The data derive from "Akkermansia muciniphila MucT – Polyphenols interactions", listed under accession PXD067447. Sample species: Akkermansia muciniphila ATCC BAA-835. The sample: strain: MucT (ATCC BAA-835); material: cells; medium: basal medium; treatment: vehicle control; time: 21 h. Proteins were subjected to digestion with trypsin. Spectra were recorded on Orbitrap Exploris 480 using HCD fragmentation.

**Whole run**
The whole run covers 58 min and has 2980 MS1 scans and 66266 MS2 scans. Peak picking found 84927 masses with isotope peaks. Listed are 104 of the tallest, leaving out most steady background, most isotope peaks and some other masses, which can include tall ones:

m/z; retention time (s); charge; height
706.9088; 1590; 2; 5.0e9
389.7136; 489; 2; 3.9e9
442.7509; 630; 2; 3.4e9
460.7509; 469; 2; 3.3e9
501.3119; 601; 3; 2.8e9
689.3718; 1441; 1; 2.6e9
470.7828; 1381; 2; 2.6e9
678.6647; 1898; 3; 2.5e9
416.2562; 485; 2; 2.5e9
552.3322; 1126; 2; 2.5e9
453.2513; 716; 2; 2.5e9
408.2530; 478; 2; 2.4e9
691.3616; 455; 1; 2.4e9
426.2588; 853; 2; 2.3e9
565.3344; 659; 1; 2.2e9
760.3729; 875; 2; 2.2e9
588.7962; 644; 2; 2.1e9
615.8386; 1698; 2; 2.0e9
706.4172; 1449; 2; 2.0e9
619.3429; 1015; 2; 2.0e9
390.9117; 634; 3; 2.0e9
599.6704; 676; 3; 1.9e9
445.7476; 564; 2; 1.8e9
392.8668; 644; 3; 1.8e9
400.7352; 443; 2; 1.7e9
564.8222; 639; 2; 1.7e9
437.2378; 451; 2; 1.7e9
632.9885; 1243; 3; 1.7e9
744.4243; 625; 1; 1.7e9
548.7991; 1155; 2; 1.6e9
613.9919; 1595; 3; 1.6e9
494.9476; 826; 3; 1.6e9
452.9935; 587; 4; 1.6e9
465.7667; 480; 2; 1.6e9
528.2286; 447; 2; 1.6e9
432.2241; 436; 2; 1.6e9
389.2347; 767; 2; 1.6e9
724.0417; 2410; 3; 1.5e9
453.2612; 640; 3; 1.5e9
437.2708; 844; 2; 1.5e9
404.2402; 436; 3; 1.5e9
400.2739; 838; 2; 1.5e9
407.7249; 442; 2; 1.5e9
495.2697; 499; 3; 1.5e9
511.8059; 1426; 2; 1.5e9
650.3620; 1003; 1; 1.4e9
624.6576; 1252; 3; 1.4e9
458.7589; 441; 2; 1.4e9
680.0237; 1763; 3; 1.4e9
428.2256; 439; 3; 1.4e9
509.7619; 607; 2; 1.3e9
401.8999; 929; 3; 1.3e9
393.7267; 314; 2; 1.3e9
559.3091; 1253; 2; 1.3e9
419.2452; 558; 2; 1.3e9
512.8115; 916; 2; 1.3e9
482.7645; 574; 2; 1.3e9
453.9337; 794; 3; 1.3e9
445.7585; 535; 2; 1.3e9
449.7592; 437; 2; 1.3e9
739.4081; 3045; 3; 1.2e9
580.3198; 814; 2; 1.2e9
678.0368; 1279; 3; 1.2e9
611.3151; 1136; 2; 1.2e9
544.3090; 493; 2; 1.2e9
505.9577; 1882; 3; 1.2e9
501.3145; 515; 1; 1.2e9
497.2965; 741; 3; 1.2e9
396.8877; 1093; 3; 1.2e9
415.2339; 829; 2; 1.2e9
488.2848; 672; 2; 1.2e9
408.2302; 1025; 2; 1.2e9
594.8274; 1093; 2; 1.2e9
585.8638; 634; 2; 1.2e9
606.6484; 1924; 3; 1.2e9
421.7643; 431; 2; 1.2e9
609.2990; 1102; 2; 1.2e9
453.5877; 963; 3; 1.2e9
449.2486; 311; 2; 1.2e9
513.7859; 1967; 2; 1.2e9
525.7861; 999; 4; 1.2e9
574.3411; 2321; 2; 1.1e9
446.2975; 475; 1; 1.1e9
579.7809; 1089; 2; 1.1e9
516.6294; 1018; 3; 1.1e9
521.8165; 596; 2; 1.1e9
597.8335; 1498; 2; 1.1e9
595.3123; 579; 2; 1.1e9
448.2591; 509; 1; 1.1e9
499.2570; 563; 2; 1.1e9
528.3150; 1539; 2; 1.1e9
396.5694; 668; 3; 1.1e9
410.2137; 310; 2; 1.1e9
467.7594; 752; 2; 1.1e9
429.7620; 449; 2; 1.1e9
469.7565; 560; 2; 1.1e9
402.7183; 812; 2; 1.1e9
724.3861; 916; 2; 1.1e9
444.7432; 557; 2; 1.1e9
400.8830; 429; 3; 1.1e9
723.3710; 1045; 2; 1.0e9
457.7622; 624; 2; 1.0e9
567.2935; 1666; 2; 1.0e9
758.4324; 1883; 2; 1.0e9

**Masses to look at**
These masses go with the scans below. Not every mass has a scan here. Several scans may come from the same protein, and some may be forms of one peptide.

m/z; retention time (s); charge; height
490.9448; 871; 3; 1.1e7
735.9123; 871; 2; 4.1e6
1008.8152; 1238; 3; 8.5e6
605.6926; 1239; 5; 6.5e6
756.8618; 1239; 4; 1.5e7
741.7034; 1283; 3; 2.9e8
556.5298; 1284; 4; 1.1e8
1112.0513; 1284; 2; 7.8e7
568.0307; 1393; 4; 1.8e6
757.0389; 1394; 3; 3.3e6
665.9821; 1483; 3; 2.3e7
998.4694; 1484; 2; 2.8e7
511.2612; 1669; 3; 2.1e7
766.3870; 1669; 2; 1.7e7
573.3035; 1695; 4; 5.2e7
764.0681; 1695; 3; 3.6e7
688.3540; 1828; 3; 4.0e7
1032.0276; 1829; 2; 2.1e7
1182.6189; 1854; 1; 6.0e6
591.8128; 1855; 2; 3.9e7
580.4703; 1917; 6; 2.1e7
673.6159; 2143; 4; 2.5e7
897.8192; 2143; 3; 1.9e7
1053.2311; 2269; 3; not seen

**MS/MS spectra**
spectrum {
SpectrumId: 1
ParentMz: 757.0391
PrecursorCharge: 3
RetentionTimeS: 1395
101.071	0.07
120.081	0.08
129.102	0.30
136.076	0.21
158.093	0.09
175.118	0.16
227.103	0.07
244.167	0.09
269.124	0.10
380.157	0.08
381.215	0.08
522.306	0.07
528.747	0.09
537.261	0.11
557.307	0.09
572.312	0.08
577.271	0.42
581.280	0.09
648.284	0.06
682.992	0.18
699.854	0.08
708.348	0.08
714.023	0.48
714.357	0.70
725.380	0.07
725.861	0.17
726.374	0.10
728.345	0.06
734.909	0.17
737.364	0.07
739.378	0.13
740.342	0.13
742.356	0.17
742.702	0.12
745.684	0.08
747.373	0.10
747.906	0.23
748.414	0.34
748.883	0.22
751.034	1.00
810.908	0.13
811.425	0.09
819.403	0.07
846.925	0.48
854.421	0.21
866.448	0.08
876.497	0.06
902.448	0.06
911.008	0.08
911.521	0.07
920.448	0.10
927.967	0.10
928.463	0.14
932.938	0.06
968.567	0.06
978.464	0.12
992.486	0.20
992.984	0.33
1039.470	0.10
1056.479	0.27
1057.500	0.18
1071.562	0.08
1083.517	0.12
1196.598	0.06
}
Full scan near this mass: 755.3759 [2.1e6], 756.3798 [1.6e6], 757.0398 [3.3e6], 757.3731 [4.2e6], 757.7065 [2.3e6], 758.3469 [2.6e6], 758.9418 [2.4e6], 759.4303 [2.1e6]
Peak assignments:
mz,ion
175.118,y1
577.271,y6
537.261,y10++
725.861,y13++
810.908,y15++
854.421,y16++
927.967,y17++
992.486,y18++
714.023,y19+++
819.403,b7
920.448,b8
1083.517,b9
1196.598,b10
725.380,b12++
846.925,b14++
158.093,y1-NH3
1056.479,y10-NH3
528.747,y10-NH3++
269.124,b2-NH3
902.448,b8-H2O
751.034,precursor-H2O+++
101.071,Q immonium
120.081,F immonium
136.076,Y immonium
714.357,y19+++ 13C
928.463,y17++ 13C
992.984,y18++ 13C
Proposed peptide: EREFSGITYLPRQDGSSNGR
Confidence: 99%

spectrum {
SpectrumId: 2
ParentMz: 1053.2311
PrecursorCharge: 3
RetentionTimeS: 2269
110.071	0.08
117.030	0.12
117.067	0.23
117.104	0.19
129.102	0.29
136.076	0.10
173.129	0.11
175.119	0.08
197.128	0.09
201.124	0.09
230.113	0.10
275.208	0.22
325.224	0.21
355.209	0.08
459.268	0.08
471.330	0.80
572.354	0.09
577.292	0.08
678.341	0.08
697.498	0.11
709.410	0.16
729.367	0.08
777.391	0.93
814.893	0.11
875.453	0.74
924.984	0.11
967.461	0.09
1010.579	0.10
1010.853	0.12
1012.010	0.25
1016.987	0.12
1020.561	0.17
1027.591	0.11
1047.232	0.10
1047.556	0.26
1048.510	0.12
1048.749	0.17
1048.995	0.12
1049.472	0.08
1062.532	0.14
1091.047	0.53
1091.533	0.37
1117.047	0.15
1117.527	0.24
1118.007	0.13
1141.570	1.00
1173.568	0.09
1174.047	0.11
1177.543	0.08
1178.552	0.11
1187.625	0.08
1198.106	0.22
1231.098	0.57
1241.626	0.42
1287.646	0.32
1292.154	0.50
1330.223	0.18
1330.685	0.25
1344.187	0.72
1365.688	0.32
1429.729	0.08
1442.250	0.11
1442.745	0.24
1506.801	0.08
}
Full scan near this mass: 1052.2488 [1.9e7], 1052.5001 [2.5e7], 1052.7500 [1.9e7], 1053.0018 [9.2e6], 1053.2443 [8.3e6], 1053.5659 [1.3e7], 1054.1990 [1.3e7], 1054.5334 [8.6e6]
Peak assignments:
mz,ion
275.208,y2
471.330,y4
697.498,y6
814.893,b14++
967.461,b17++
1016.987,b18++
1117.047,b20++
1173.568,b21++
1231.098,b22++
1287.646,b23++
1344.187,b24++
1442.250,b26++
129.102,y1-H2O
1020.561,y19-NH3++
1047.232,precursor-H2O+++
1047.556,precursor-NH3+++
325.224,int PVK
136.076,Y immonium
1442.745,b26++ 13C
Proposed peptide: YFRFSALSEAQGRDYAAVAELDIIPVKK
Confidence: 90%
Apparently also in the isolation window: RSPQSLYSEEIATMEGGHEELYNQNDAEGFIHLNGLR (4+, m/z 1052.00): y1 175.119, y4 459.268, y5 572.354, y6 709.410, b9 1048.510, b10 1177.543

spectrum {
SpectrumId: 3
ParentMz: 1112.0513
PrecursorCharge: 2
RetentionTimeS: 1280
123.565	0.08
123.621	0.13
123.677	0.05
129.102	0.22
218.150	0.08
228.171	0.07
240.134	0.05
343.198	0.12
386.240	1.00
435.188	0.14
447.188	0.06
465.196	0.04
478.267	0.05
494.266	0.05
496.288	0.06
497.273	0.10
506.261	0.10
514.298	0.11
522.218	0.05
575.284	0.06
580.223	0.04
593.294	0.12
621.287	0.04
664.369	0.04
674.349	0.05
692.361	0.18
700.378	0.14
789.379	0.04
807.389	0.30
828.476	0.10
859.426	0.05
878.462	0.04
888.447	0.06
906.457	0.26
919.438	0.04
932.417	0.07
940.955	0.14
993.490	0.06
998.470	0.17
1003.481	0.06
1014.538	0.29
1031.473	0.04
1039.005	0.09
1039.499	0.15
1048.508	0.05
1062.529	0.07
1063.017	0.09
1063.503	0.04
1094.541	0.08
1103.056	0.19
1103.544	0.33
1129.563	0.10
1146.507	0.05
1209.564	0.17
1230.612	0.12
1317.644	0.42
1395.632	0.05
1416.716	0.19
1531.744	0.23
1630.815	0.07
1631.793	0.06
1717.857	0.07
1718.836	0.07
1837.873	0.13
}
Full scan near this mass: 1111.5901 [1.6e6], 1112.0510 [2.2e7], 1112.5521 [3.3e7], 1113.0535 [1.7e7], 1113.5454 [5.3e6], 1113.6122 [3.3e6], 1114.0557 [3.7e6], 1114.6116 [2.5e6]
Peak assignments:
mz,ion
218.150,y2
386.240,y4
514.298,y5
700.378,y6
828.476,y7
1014.538,y9
1129.563,y10
1230.612,y11
1317.644,y12
1416.716,y13
1531.744,y14
1630.815,y15
1717.857,y16
859.426,y16++
940.955,y17++
998.470,y18++
228.171,b2
343.198,b3
506.261,b4
593.294,b5
692.361,b6
807.389,b7
906.457,b8
993.490,b9
1094.541,b10
1209.564,b11
1395.632,b13
1837.873,b16
919.438,b16++
1003.481,b18++
1039.005,b19++
129.102,y1-H2O
497.273,y5-NH3
575.284,b5-H2O
674.349,b6-H2O
789.379,b7-H2O
888.447,b8-H2O
478.267,a4
664.369,a6
878.462,a8
1103.056,precursor-H2O++
1103.544,precursor-NH3++
240.134,int PAA
465.196,int DYSV
1039.499,b19++ 13C
Proposed peptide: VKDYSVDVSTDGEKWQPAAK
Confidence: 99%

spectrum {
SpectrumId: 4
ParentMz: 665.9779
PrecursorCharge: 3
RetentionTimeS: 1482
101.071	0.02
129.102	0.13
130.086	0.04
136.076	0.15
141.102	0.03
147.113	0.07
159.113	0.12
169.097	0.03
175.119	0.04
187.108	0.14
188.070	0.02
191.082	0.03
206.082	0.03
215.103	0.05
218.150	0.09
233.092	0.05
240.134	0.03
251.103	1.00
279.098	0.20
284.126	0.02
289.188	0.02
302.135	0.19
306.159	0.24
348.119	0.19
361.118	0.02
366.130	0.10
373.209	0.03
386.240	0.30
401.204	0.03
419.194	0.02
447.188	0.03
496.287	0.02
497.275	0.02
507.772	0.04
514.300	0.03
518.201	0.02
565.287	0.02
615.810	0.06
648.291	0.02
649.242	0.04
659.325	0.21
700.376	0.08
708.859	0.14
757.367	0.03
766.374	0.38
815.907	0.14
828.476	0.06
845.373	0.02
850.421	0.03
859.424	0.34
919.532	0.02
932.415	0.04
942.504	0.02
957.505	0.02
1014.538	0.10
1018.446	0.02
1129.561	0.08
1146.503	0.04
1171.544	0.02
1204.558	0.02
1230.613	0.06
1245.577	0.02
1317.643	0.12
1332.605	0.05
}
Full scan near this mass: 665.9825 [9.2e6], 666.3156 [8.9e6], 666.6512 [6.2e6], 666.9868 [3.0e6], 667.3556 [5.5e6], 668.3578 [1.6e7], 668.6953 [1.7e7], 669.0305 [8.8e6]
Against scan 3, this peptide measures about 227.18 Da lighter. Shared peaks include that scan's y5, y6, y7, y9, y10, y11, y12 and y16++.
Peak assignments:
mz,ion
147.113,y1
218.150,y2
289.188,y3
386.240,y4
514.300,y5
700.376,y6
828.476,y7
1014.538,y9
507.772,y9++
1129.561,y10
565.287,y10++
1230.613,y11
615.810,y11++
1317.643,y12
659.325,y12++
708.859,y13++
766.374,y14++
815.907,y15++
859.424,y16++
279.098,b2
366.130,b3
129.102,y1-H2O
130.086,y1-NH3
497.275,y5-NH3
757.367,y14-H2O++
850.421,y16-H2O++
348.119,b3-H2O
447.188,b4-H2O
845.373,b15-H2O++
251.103,a2
141.102,int PA-CO
159.113,int SV-CO
169.097,int PA
187.108,int SV
215.103,int VD
240.134,int PAA
284.126,int SVD-H2O
302.135,int SVD
401.204,int SVDV
101.071,Q immonium
136.076,Y immonium
Proposed peptide: DYSVDVSTDGEKWQPAAK
Confidence: 90%

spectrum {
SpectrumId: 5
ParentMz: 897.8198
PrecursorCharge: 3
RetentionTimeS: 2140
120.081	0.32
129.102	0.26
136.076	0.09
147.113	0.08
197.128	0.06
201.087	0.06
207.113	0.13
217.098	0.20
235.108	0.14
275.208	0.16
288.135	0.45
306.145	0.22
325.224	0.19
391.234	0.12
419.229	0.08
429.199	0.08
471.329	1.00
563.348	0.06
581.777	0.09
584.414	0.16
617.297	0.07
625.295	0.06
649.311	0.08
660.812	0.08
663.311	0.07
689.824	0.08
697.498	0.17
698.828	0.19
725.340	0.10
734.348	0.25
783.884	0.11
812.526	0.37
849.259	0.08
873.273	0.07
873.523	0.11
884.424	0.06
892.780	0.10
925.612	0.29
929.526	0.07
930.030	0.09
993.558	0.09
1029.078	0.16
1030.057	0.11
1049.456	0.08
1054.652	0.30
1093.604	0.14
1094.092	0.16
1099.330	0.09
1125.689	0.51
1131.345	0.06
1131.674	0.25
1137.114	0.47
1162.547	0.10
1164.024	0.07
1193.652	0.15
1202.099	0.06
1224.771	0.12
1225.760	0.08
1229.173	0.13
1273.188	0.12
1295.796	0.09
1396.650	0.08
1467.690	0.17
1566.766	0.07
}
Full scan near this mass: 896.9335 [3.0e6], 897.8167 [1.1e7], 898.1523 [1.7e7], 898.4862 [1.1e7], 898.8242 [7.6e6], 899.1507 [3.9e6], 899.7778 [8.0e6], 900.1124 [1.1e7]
Relative to scan 2, this peptide measures about 466.23 Da lighter. The peaks in common include scan 2's y2, y4 and y6. Shifted by that mass, divided by the ion's charge: scan 2's b14++ to 581.777 (b11++ here), b17++ to 734.348 (b14++ here), b18++ to 783.884 (b15++ here).
Peak assignments:
mz,ion
147.113,y1
275.208,y2
471.329,y4
584.414,y5
697.498,y6
812.526,y7
925.612,y8
1054.652,y9
1125.689,y10
563.348,y10++
1295.796,y12
929.526,y17++
993.558,y18++
1029.078,y19++
1093.604,y20++
1137.114,y21++
1193.652,y22++
1229.173,y23++
235.108,b2
306.145,b3
419.229,b4
1162.547,b11
581.777,b11++
663.311,b12++
1396.650,b13
698.828,b13++
1467.690,b14
734.348,b14++
1566.766,b15
783.884,b15++
129.102,y1-H2O
217.098,b2-H2O
288.135,b3-H2O
617.297,b6-H2O
689.824,b13-H2O++
725.340,b14-H2O++
207.113,a2
391.234,a4
197.128,int PV
201.087,int EA
325.224,int PVK
429.199,int AELD
120.081,F immonium
136.076,Y immonium
930.030,y17++ 13C
Proposed peptide: FSALSEAQGRDYAAVAELDIIPVKK
Confidence: 99%

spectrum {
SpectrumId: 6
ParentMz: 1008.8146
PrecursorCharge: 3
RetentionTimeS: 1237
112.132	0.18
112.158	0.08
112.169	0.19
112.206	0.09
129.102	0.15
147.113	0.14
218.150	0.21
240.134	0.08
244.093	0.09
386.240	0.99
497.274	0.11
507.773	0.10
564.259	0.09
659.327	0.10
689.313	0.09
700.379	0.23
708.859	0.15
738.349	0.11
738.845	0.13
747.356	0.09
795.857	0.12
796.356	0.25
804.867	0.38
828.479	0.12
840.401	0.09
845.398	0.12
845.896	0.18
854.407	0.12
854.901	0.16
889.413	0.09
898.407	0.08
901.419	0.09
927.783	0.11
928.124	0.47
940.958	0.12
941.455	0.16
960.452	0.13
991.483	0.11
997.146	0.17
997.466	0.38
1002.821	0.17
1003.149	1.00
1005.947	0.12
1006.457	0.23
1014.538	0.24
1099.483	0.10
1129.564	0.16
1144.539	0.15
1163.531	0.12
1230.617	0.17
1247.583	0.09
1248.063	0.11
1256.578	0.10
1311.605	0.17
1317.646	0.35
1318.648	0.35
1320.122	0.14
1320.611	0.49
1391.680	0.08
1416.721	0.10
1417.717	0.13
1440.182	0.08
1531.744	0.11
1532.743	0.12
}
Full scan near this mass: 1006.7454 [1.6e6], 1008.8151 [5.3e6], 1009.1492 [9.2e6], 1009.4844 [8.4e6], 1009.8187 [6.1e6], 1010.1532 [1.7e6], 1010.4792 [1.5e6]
Against scan 3, this peptide measures about 801.33 Da heavier. The peaks in common include scan 3's y7, y9, y10, y11, y12, y13, y14 and y17++. Moved by the same mass: scan 3's b3 to 1144.539 (b11 here).
Peak assignments:
mz,ion
147.113,y1
218.150,y2
386.240,y4
700.379,y6
828.479,y7
1014.538,y9
507.773,y9++
1129.564,y10
1230.617,y11
1317.646,y12
659.327,y12++
1416.721,y13
708.859,y13++
1531.744,y14
940.958,y17++
927.783,y26+++
244.093,b2
901.419,b9
1144.539,b11
747.356,b14++
804.867,b15++
854.407,b16++
1005.947,b19++
129.102,y1-H2O
497.274,y5-NH3
1440.182,y27-NH3++
564.259,b11-NH3++
689.313,b13-NH3++
738.349,b14-H2O++
738.845,b14-NH3++
795.857,b15-H2O++
796.356,b15-NH3++
845.398,b16-H2O++
845.896,b16-NH3++
889.413,b17-NH3++
1311.605,b24-NH3++
1002.821,precursor-H2O+++
1003.149,precursor-NH3+++
240.134,int PAA
854.901,b16++ 13C
941.455,y17++ 13C
1006.457,b19++ 13C
1318.648,y12 13C
1417.717,y13 13C
1532.743,y14 13C
Proposed peptide: QDGSSNGRVKDYSVDVSTDGEKWQPAAK
Confidence: 99%

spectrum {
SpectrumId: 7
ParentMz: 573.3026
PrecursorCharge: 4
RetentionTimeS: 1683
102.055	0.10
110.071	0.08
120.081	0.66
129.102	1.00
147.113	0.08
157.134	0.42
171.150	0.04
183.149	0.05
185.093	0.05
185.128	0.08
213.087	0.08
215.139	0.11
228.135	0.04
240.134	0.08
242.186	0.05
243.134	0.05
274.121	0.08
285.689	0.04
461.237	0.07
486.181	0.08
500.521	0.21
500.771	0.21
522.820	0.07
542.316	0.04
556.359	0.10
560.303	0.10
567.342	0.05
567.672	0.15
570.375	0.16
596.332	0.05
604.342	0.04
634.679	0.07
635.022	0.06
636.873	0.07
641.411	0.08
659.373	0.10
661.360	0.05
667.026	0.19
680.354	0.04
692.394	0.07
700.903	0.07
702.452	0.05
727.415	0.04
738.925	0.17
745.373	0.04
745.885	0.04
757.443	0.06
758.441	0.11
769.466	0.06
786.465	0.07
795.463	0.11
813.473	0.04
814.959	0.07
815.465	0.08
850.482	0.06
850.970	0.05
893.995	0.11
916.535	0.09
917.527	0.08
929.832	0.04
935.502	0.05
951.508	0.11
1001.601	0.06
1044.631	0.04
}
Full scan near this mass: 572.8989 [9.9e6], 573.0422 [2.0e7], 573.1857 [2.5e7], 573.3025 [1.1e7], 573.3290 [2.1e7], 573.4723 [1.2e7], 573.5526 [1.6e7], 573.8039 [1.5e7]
Peak assignments:
mz,ion
570.375,y5
285.689,y5++
641.411,y6
769.466,y7
916.535,y8
1044.631,y9
522.820,y9++
636.873,y11++
700.903,y12++
757.443,y13++
814.959,y14++
850.482,y15++
893.995,y16++
596.332,y16+++
951.508,y17++
634.679,y17+++
667.026,y18+++
500.521,y18++++
692.394,y12-NH3++
274.121,b3-H2O
486.181,int PDSAD
102.055,E immonium
120.081,F immonium
500.771,y18++++ 13C
815.465,y14++ 13C
Proposed peptide: GSFPDSADLQEVKFQAPVKAR
Confidence: 99%

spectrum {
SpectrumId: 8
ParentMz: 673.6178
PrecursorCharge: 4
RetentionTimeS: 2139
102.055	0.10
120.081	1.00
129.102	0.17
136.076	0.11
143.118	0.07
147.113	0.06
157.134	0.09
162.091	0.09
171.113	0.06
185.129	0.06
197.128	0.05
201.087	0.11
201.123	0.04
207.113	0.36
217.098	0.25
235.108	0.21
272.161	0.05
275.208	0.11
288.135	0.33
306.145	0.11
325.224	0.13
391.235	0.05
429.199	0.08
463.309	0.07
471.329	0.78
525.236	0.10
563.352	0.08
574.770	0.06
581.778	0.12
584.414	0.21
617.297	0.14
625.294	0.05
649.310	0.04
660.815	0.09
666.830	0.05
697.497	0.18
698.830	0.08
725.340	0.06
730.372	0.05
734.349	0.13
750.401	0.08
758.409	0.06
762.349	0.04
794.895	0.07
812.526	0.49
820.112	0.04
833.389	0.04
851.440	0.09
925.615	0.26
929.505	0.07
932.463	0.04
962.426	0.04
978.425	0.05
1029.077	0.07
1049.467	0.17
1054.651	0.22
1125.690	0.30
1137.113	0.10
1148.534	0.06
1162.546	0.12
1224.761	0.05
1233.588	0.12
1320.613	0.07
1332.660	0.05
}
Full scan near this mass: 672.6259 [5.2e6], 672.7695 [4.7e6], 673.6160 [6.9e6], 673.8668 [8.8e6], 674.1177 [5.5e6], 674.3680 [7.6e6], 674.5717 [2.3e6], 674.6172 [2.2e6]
Same neutral mass as scan 5, in a different charge state and at about the same time. The peaks in common include that scan's y6, y7, y8, y9, y10, y10++, y19++ and y21++.
Peak assignments:
mz,ion
147.113,y1
275.208,y2
471.329,y4
584.414,y5
697.497,y6
812.526,y7
925.615,y8
463.309,y8++
1054.651,y9
1125.690,y10
563.352,y10++
1224.761,y11
1029.077,y19++
1137.113,y21++
758.409,y21+++
235.108,b2
306.145,b3
1162.546,b11
581.778,b11++
698.830,b13++
734.349,b14++
129.102,y1-H2O
217.098,b2-H2O
288.135,b3-H2O
617.297,b6-H2O
725.340,b14-H2O++
207.113,a2
143.118,int AV-CO
157.134,int AL-CO
171.113,int AV
185.129,int AL
197.128,int PV
201.087,int EA
201.123,int LS
272.161,int SAL
325.224,int PVK
429.199,int AELD
102.055,E immonium
120.081,F immonium
136.076,Y immonium
Proposed peptide: FSALSEAQGRDYAAVAELDIIPVKK
Confidence: 99%

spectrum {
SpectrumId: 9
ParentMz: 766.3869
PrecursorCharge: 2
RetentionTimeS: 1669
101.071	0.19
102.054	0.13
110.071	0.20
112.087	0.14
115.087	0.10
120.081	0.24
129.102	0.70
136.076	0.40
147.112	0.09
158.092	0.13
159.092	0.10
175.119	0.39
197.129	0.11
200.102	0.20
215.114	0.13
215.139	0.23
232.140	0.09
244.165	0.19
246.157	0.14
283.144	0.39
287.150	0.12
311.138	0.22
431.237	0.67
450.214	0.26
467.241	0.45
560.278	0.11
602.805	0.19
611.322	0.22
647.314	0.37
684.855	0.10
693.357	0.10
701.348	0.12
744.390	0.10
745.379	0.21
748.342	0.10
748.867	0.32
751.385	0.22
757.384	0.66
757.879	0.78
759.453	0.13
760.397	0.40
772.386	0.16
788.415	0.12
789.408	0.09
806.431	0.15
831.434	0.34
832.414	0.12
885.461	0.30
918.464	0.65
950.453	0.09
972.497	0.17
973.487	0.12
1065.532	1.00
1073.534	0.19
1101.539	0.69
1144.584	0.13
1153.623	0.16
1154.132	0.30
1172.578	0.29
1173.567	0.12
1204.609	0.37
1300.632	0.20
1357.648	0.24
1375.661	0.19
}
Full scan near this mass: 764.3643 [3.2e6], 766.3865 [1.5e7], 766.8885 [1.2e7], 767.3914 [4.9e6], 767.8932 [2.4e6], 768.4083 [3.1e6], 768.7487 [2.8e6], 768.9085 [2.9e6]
Peak assignments:
mz,ion
175.119,y1
232.140,y2
431.237,y4
560.278,y5
647.314,y6
760.397,y7
831.434,y8
918.464,y9
1065.532,y10
611.322,y11++
684.855,y12++
311.138,b2
467.241,b3
701.348,b5
772.386,b6
885.461,b7
972.497,b8
1101.539,b9
1172.578,b10
1300.632,b11
1357.648,b12
158.092,y1-NH3
215.114,y2-NH3
1204.609,y11-NH3
602.805,y11-NH3++
450.214,b3-NH3
283.144,a2
1144.584,a10
757.384,precursor-H2O++
757.879,precursor-NH3++
200.102,int AQ
101.071,Q immonium
102.054,E immonium
112.087,R-NH3 immonium
120.081,F immonium
136.076,Y immonium
Proposed peptide: YFRFSALSEAQGR
Confidence: 99%

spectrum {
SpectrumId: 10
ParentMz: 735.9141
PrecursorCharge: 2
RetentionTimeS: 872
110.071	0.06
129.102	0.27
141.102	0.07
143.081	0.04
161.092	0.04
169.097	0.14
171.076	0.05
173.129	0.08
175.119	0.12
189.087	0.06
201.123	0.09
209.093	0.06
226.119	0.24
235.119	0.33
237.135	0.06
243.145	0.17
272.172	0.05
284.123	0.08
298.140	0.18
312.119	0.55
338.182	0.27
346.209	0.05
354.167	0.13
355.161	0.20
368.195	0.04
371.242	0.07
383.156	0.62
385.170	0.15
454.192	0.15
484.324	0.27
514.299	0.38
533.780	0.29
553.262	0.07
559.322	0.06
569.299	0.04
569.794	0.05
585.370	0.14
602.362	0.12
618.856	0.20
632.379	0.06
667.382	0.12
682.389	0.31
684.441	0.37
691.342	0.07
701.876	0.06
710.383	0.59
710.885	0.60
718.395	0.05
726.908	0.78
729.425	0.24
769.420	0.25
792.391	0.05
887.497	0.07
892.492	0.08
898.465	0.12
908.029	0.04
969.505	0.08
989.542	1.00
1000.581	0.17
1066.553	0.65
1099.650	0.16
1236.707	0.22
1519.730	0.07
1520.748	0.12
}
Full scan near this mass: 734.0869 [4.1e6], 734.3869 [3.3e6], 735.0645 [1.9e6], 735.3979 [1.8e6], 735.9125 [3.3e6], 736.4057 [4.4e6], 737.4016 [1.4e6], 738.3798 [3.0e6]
Peak assignments:
mz,ion
175.119,y1
602.362,y5
887.497,y8
1000.581,y9
1099.650,y10
1236.707,y11
618.856,y11++
667.382,y12++
235.119,b2
354.167,b3-H2O
726.908,precursor-H2O++
110.071,H immonium
Proposed peptide: HPHVLAVDLGKER
Confidence: 99%

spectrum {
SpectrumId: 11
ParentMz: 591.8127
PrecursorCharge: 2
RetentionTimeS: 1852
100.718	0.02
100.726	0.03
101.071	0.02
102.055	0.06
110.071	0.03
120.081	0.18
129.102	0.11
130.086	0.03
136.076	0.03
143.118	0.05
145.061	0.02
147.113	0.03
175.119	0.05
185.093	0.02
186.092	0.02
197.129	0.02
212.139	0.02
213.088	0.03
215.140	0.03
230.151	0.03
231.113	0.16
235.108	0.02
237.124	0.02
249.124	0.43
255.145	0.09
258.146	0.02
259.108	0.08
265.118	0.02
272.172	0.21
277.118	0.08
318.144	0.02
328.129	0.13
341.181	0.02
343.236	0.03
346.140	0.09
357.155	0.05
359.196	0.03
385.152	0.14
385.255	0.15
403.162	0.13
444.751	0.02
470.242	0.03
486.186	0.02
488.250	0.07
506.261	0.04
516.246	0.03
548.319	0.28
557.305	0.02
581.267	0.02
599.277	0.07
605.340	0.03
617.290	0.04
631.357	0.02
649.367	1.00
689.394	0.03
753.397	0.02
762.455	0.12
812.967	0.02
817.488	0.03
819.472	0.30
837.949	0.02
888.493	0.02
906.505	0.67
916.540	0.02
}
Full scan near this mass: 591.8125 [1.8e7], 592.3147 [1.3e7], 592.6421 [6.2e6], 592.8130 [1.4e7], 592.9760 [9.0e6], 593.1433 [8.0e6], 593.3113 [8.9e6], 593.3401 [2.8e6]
Peak assignments:
mz,ion
175.119,y1
272.172,y2
385.255,y3
548.319,y4
649.367,y5
762.455,y6
819.472,y7
906.505,y8
277.118,b2
255.145,y2-NH3
631.357,y5-H2O
888.493,y8-H2O
444.751,y8-H2O++
259.108,b2-H2O
346.140,b3-H2O
403.162,b4-H2O
516.246,b5-H2O
617.290,b6-H2O
102.055,a1
249.124,a2
145.061,int SG
197.129,int IT-H2O
215.140,int IT
235.108,int FS
237.124,int TY-CO
258.146,int SGI
265.118,int TY
359.196,int SGIT
120.081,F immonium
136.076,Y immonium
Proposed peptide: EFSGITYLPR
Confidence: 99%

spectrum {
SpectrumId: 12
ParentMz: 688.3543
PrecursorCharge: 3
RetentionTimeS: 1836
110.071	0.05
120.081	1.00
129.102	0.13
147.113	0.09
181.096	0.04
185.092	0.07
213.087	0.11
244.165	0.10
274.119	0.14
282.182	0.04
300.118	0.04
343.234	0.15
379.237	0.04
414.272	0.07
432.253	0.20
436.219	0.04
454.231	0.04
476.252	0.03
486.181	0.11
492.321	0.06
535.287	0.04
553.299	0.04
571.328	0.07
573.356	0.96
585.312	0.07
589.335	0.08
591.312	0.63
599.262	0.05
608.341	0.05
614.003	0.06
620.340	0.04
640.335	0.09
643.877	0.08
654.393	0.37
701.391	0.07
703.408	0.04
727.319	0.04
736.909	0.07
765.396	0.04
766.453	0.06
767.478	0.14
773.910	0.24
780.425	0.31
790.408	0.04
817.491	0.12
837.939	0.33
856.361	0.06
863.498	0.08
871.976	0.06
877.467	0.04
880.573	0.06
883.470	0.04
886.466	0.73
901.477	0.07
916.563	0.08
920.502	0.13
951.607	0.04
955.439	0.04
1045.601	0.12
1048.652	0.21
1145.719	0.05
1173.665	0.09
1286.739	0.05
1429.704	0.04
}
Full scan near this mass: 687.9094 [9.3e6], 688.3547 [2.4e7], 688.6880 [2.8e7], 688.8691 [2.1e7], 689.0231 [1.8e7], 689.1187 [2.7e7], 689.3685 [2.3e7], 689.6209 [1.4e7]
Compared with scan 7, the neutral mass is about 227.14 Da lighter. Moved by the same mass, divided by the ion's charge: scan 7's y5 to 343.234 (y3 here), y6 to 414.272 (y4 here), y9 to 817.491 (y7 here), y13++ to 643.877 (y11++ here), y14++ to 701.391 (y12++ here).
Peak assignments:
mz,ion
147.113,y1
343.234,y3
414.272,y4
817.491,y7
916.563,y8
1045.601,y9
1173.665,y10
1286.739,y11
643.877,y11++
701.391,y12++
736.909,y13++
780.425,y14++
837.939,y15++
886.466,y16++
591.312,y16+++
640.335,y17+++
129.102,y1-H2O
877.467,y16-H2O++
274.119,b3-H2O
185.092,int PD-CO
213.087,int PD
300.118,int PDS
486.181,int PDSAD
120.081,F immonium
Proposed peptide: GSFPDSADLQEVKFQAPVK
Confidence: 99%
Apparently also in the isolation window: AGTPPALIPTPALR (2+, m/z 687.91): b7 608.341, y6 654.393, y7 767.478, y10 1048.652

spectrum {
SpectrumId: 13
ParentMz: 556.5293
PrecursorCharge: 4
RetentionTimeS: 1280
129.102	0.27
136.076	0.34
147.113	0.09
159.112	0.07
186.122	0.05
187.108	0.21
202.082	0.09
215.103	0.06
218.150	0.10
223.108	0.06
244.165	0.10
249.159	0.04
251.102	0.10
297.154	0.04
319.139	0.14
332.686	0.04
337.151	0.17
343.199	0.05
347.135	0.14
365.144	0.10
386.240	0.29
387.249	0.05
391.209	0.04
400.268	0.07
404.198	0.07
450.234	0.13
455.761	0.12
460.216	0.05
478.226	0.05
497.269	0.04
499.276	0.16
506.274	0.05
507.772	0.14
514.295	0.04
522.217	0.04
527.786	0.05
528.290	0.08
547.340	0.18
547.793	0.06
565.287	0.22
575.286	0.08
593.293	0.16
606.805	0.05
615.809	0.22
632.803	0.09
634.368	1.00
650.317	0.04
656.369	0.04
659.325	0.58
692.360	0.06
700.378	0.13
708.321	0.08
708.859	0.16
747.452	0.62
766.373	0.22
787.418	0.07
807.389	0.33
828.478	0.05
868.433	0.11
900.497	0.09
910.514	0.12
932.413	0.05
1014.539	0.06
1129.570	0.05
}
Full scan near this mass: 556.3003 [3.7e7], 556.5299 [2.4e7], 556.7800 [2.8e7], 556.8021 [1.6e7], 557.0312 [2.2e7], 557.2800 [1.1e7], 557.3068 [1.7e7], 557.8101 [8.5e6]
Same neutral mass as scan 3, at another charge and at about the same time. Shared peaks include scan 3's b7, y2, y4, y5, y6, y7, y9 and y10.
Peak assignments:
mz,ion
147.113,y1
218.150,y2
386.240,y4
514.295,y5
700.378,y6
828.478,y7
1014.539,y9
507.772,y9++
1129.570,y10
565.287,y10++
615.809,y11++
659.325,y12++
708.859,y13++
766.373,y14++
343.199,b3
593.293,b5
297.154,b5++
692.360,b6
807.389,b7
404.198,b7++
129.102,y1-H2O
497.269,y5-NH3
606.805,y11-H2O++
650.317,y12-H2O++
575.286,b5-H2O
159.112,int SV-CO
187.108,int SV
215.103,int VD
223.108,int YS-CO
251.102,int YS
136.076,Y immonium
Proposed peptide: VKDYSVDVSTDGEKWQPAAK
Confidence: 99%
Apparently also in the isolation window: GGSYLSFRPK (2+, m/z 556.30): b3 202.082, y2 244.165, b4 365.144, y3 400.268, y5 634.368, y6 747.452, b8 868.433, y7 910.514

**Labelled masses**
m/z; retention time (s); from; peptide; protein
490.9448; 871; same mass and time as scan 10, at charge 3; HPHVLAVDLGKER; beta-galactosidase (B2UQC2)
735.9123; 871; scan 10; HPHVLAVDLGKER; beta-galactosidase (B2UQC2)
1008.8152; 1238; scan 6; QDGSSNGRVKDYSVDVSTDGEKWQPAAK; beta-galactosidase (B2UQC2)
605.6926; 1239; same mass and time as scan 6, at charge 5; QDGSSNGRVKDYSVDVSTDGEKWQPAAK; beta-galactosidase (B2UQC2)
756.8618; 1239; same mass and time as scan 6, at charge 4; QDGSSNGRVKDYSVDVSTDGEKWQPAAK; beta-galactosidase (B2UQC2)
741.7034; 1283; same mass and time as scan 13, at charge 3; VKDYSVDVSTDGEKWQPAAK; beta-galactosidase (B2UQC2)
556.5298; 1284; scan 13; VKDYSVDVSTDGEKWQPAAK; beta-galactosidase (B2UQC2)
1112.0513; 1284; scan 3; VKDYSVDVSTDGEKWQPAAK; beta-galactosidase (B2UQC2)
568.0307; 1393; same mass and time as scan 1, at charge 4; EREFSGITYLPRQDGSSNGR; beta-galactosidase (B2UQC2)
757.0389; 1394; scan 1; EREFSGITYLPRQDGSSNGR; beta-galactosidase (B2UQC2)
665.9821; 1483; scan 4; DYSVDVSTDGEKWQPAAK; beta-galactosidase (B2UQC2)
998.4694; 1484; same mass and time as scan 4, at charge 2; DYSVDVSTDGEKWQPAAK; beta-galactosidase (B2UQC2)
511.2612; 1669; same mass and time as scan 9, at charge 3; YFRFSALSEAQGR; beta-galactosidase (B2UQC2)
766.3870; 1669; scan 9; YFRFSALSEAQGR; beta-galactosidase (B2UQC2)
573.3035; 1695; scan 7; GSFPDSADLQEVKFQAPVKAR; beta-galactosidase (B2UQC2)
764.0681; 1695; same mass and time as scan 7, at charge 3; GSFPDSADLQEVKFQAPVKAR; beta-galactosidase (B2UQC2)
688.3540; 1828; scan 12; GSFPDSADLQEVKFQAPVK; beta-galactosidase (B2UQC2)
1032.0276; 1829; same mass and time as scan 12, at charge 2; GSFPDSADLQEVKFQAPVK; beta-galactosidase (B2UQC2)
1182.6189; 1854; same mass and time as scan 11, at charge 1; EFSGITYLPR; beta-galactosidase (B2UQC2)
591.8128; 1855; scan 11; EFSGITYLPR; beta-galactosidase (B2UQC2)
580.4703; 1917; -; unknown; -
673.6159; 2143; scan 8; FSALSEAQGRDYAAVAELDIIPVKK; beta-galactosidase (B2UQC2)
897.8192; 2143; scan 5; FSALSEAQGRDYAAVAELDIIPVKK; beta-galactosidase (B2UQC2)
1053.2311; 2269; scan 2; YFRFSALSEAQGRDYAAVAELDIIPVKK; beta-galactosidase (B2UQC2)

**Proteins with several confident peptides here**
- Scans 1, 2, 3, 4, 5, 6, 7, 8, 9, 10, 11, 12 and 13: 11 peptides of beta-galactosidase (Amuc_0824, B2UQC2). These scans cover residues 1165-1264 of its 1264 residues.